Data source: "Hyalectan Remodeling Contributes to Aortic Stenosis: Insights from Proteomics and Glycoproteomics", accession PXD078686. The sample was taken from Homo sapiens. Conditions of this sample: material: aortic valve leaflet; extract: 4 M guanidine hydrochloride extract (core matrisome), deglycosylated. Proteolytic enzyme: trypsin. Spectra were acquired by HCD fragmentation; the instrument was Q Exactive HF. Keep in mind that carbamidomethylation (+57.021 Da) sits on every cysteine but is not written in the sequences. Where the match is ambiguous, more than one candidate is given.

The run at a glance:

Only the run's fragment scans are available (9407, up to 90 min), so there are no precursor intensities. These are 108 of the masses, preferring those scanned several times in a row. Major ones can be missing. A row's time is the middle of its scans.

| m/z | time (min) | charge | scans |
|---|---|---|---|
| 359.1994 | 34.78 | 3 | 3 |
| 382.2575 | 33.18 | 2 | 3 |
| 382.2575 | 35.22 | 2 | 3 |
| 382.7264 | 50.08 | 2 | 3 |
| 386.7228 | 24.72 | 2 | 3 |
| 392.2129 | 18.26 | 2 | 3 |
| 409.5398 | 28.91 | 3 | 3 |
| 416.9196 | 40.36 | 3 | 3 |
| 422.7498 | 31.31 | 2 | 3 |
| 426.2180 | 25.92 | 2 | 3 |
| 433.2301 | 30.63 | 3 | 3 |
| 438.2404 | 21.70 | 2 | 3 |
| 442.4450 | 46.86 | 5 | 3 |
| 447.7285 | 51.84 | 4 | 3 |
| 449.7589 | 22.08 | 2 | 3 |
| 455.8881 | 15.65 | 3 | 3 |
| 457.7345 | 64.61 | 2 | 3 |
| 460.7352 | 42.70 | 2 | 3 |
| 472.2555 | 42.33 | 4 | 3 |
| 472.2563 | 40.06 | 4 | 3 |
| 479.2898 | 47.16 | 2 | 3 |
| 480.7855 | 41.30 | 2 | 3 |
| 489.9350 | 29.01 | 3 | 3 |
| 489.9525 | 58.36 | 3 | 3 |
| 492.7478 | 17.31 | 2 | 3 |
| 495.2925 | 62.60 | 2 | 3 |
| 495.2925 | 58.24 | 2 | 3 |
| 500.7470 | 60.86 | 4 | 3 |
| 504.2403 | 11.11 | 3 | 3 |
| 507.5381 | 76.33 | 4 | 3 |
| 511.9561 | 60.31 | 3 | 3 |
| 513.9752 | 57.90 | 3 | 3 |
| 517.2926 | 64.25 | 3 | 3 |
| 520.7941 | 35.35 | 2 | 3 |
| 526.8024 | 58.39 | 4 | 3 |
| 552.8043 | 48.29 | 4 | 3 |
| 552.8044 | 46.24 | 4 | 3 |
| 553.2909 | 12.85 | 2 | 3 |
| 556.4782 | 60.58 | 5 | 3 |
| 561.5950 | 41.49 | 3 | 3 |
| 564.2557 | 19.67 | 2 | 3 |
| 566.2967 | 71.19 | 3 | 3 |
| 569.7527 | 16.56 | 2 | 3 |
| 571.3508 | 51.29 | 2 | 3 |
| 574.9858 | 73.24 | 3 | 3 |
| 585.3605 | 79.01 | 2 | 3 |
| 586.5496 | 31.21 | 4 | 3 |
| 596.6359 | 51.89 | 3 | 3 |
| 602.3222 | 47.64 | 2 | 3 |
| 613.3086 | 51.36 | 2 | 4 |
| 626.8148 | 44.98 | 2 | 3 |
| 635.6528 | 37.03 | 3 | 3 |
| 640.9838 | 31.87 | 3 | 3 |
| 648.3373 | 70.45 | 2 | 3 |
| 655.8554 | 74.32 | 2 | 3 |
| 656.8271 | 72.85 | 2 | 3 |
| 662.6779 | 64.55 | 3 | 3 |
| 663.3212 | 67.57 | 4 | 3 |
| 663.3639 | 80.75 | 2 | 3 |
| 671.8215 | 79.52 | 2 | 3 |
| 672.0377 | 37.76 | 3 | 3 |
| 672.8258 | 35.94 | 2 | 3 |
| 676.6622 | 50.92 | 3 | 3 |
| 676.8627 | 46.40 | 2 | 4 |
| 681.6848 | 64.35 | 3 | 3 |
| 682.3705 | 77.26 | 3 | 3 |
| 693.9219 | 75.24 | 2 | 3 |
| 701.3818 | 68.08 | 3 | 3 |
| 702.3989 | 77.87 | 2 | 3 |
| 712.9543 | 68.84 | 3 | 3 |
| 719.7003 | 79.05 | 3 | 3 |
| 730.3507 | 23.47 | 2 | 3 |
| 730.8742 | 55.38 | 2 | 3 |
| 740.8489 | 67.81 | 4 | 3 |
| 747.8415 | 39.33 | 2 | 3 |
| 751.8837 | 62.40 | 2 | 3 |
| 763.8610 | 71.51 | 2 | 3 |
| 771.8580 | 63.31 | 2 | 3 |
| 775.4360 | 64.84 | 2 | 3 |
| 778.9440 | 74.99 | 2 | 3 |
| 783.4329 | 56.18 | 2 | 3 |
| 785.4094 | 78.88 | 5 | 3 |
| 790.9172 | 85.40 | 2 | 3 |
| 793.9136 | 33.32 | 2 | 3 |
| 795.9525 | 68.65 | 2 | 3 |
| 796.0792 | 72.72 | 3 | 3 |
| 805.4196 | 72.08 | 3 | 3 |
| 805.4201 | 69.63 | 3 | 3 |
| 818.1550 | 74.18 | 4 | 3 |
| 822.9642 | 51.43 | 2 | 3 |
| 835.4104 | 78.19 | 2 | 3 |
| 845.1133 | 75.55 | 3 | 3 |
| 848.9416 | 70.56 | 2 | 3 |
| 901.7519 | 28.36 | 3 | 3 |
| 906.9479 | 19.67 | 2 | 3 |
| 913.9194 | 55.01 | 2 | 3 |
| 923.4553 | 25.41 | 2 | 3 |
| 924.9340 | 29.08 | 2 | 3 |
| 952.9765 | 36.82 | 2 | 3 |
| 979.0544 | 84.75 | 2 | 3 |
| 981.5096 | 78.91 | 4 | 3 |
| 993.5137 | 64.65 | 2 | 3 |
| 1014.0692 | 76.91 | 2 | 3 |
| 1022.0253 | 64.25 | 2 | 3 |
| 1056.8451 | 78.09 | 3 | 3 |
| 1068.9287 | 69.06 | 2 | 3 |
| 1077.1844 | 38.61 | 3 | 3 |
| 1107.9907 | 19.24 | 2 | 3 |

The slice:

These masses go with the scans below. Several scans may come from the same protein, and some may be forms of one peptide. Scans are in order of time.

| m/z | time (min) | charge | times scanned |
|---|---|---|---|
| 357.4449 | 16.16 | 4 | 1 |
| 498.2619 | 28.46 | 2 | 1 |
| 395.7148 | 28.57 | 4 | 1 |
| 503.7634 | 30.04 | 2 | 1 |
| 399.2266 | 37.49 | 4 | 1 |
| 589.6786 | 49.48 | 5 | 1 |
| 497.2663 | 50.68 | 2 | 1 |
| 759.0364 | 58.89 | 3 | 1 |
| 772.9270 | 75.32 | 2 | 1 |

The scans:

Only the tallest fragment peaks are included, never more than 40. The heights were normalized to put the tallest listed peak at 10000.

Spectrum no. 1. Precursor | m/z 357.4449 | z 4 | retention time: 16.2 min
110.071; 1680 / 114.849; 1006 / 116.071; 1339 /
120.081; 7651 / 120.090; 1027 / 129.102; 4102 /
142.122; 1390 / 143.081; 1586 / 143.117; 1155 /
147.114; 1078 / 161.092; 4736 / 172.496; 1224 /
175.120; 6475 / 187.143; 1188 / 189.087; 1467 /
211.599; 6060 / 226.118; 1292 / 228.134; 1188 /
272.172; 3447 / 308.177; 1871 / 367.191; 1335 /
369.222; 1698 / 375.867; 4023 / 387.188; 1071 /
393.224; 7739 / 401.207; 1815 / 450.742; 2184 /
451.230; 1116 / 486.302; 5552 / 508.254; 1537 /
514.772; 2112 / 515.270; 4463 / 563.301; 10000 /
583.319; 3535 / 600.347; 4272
Putative peptide: ITSPQVHRDAFR
Probability correct: 0.99
Protein: Podocan (PODN, Q7Z5L7)
Assignments: 175.120 y1; 393.224 y3; 508.254 y4; 401.207 y6++; 450.742 y7++; 514.772 y8++; 563.301 y9++; 375.867 y9+++; 187.143 a2; 161.092 TS-CO internal; 189.087 TS internal; 226.118 PQ internal; 228.134 QV internal; 110.071 imm. H; 120.081 imm. F

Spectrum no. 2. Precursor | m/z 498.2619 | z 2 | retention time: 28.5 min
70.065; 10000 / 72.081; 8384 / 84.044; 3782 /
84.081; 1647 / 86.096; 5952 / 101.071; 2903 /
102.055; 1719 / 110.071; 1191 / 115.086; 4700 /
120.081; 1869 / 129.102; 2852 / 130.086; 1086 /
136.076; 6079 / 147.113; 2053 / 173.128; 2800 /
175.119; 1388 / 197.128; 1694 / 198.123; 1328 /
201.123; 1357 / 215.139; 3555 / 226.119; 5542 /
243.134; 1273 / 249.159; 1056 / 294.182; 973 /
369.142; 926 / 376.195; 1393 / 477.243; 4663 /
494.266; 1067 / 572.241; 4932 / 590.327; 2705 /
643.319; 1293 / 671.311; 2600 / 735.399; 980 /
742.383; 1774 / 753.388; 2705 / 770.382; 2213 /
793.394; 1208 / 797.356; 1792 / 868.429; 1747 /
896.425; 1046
Putative peptide: ELYLTSNR
Probability correct: 0.99
Protein: Podocan (PODN, Q7Z5L7)
Assignments: 175.119 y1; 376.195 y3; 477.243 y4; 590.327 y5; 753.388 y6; 243.134 b2; 102.055 a1; 215.139 a2; 84.044 imm. E-H2O; 86.096 imm. L/I; 136.076 imm. Y

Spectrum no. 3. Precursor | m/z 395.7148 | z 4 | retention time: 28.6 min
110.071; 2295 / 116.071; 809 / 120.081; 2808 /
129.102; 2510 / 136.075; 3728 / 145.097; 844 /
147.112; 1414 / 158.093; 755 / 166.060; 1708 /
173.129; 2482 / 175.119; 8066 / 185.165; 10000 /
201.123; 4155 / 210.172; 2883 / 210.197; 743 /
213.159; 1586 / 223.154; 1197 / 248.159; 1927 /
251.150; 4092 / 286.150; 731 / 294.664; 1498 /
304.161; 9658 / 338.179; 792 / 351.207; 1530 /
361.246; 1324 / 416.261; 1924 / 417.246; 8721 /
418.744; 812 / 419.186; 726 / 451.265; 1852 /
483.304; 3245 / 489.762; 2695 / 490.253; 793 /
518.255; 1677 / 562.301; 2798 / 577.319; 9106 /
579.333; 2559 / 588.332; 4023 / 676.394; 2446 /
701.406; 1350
Putative peptide: LHTVHLYNNALER
Probability correct: 0.99
Protein: Podocan (PODN, Q7Z5L7)
Assignments: 175.119 y1; 304.161 y2; 417.246 y3; 251.150 b2; 451.265 b4; 588.332 b5; 294.664 b5++; 701.406 b6; 351.207 b6++; 489.762 b8++; 158.093 y1-NH3; 286.150 y2-H2O; 223.154 a2; 173.129 TV-CO internal; 201.123 TV internal; 110.071 imm. H; 136.075 imm. Y

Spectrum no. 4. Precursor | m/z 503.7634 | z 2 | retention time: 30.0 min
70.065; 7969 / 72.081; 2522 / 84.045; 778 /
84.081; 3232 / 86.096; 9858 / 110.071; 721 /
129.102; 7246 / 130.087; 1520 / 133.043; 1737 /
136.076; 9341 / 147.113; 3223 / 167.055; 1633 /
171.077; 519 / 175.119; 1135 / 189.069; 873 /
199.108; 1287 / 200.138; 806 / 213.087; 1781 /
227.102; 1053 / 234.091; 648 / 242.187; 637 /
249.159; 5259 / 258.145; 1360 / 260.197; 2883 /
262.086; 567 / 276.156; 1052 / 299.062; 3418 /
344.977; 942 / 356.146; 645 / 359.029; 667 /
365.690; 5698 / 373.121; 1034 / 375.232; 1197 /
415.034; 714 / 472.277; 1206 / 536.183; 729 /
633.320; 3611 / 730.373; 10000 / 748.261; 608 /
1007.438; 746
Putative peptide: IYPEELSR
Probability correct: 0.95
Protein: Podocan (PODN, Q7Z5L7)
Assignments: 175.119 y1; 375.232 y3; 633.320 y5; 730.373 y6; 365.690 y6++; 249.159 a2; 199.108 PE-CO internal; 227.102 PE internal; 356.146 PEE internal; 70.065 imm. P; 84.045 imm. E-H2O; 86.096 imm. L/I; 136.076 imm. Y

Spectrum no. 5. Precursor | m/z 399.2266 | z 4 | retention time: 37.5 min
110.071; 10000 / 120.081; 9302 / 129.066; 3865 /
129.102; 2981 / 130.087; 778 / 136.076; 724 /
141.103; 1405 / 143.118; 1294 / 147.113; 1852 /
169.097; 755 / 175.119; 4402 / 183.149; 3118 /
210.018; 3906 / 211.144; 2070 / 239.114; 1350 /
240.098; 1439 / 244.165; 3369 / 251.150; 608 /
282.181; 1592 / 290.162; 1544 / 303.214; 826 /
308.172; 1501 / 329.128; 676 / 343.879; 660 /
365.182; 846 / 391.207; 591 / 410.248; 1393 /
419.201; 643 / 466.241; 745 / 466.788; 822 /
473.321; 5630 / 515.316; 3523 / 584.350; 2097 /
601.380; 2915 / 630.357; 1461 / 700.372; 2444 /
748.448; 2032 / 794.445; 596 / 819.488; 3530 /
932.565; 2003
Putative peptide: EQGIHPLAFQGLKR
Probability correct: 0.99
Protein: Podocan (PODN, Q7Z5L7)
Assignments: 175.119 y1; 303.214 y2; 473.321 y4; 601.380 y5; 748.448 y6; 819.488 y7; 410.248 y7++; 932.565 y8; 466.788 y8++; 515.316 y9++; 343.879 y9+++; 584.350 y5-NH3; 240.098 b2-H2O; 183.149 PL-CO internal; 211.144 PL internal; 251.150 IH internal; 282.181 PLA internal; 308.172 GIH internal; 110.071 imm. H; 120.081 imm. F

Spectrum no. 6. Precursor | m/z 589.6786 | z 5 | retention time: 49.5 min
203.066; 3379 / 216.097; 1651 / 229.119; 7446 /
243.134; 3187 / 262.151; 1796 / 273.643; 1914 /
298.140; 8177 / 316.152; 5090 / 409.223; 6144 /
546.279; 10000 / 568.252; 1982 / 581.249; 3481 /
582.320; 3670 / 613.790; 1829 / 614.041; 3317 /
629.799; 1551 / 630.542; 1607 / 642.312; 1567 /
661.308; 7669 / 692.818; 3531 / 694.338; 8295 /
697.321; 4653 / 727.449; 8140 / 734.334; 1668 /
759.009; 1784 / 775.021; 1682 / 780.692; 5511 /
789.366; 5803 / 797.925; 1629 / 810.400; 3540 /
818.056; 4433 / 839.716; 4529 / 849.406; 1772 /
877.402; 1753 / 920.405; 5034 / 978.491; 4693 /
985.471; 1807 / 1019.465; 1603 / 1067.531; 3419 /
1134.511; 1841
Putative peptide: IDSLLENDRQQTHM(ox)LDVMQDHFSR
Probability correct: 0.90
Protein: Clusterin (CLU, P10909)
Assignments: 262.151 y2; 409.223 y3; 546.279 y4; 273.643 y4++; 661.308 y5; 789.366 y6; 920.405 y7; 1019.465 y8; 1134.511 y9; 229.119 b2; 316.152 b3; 849.406 b14++; 298.140 b3-H2O; 203.066 DS internal; 243.134 LE internal

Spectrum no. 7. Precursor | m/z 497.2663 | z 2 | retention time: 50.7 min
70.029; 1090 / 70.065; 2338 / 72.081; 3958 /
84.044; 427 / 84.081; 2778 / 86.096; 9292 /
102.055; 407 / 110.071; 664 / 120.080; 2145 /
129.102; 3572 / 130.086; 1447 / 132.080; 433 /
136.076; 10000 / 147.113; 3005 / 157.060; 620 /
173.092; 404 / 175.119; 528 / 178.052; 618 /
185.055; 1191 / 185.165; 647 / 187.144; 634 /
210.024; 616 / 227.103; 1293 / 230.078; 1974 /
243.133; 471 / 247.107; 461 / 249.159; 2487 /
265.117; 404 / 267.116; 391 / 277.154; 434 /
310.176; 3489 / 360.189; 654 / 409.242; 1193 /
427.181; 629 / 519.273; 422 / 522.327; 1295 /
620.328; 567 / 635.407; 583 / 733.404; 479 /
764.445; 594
Putative peptide: DNELLVYK
Probability correct: 0.99
Protein: Serum amyloid P-component (APCS, P02743)
Assignments: 147.113 y1; 310.176 y2; 409.242 y3; 522.327 y4; 635.407 y5; 764.445 y6; 230.078 b2; 129.102 y1-H2O; 130.086 y1-NH3; 243.133 EL internal; 72.081 imm. V; 84.044 imm. E-H2O; 84.081 imm. K-NH3; 86.096 imm. L/I; 102.055 imm. E; 136.076 imm. Y

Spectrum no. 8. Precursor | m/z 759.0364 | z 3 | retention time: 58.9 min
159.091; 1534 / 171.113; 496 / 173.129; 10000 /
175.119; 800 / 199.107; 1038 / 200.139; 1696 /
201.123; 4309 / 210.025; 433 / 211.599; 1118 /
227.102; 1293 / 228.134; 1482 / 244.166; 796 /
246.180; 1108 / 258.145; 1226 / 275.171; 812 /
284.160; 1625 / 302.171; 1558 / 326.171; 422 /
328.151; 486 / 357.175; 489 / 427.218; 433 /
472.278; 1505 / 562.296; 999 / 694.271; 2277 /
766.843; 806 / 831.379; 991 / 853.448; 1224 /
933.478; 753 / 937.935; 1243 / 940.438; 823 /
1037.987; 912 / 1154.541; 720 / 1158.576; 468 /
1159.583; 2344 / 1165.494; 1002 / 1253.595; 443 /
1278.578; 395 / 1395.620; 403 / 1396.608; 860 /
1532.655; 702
Putative peptide: SITVTLGAHN(deam)ITEEEDTWQK as its M+2 isotope
Probability correct: 0.80
Other possibilities: SITVTLGAHNITEEEDTWQK as its M+3 isotope (prob. 0.10)
Protein: Chymase (CMA1, P23946)
Assignments, taking the likeliest candidate: 275.171 y2; 562.296 y4; 1165.494 y9; 1278.578 y10; 201.123 b2; 302.171 b3; 258.145 y2-NH3; 284.160 b3-H2O; 173.129 a2; 171.113 LG internal; 159.091 imm. W

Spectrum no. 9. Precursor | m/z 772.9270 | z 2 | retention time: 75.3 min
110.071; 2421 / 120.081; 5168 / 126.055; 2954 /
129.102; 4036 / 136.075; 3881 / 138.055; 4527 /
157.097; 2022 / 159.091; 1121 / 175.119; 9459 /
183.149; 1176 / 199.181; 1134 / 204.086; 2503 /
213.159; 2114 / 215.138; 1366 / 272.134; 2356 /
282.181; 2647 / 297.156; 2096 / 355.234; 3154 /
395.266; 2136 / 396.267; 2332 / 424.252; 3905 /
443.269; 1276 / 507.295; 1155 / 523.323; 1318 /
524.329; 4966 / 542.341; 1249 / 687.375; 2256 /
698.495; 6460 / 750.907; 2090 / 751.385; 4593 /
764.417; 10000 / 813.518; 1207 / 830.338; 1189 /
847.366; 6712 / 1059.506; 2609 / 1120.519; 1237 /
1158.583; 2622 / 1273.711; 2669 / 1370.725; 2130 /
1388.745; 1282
Putative peptide: RDTMVEDLVVLVR
Probability correct: 0.99
Protein: Complement component C8 beta chain (C8B, P07358)
Assignments: 175.119 y1; 698.495 y6; 813.518 y7; 1273.711 y11; 1388.745 y12; 272.134 b2; 847.366 b7; 1059.506 b9; 1158.583 b10; 1370.725 b12; 830.338 b7-NH3; 764.417 prec-NH3++; 213.159 LV internal

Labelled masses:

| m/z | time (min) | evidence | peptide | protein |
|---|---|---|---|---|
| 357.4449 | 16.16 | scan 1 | ITSPQVHRDAFR | PODN |
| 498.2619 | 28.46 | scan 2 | ELYLTSNR | PODN |
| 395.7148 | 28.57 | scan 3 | LHTVHLYNNALER | PODN |
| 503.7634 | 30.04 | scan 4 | IYPEELSR | PODN |
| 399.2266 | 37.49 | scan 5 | EQGIHPLAFQGLKR | PODN |
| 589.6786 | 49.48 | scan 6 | IDSLLENDRQQTHM(ox)LDVMQDHFSR | CLU |
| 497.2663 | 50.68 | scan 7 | DNELLVYK | APCS |
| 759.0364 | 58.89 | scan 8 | SITVTLGAHN(deam)ITEEEDTWQK as its M+2 isotope (uncertain) | CMA1 |
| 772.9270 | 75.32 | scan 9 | RDTMVEDLVVLVR | C8B |

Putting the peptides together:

- Scans 1, 2, 3, 4 and 5: 5 peptides of Podocan (PODN, Q7Z5L7). These scans cover residues 111-118, 347-373, 416-427 and 479-486 of its 613 residues.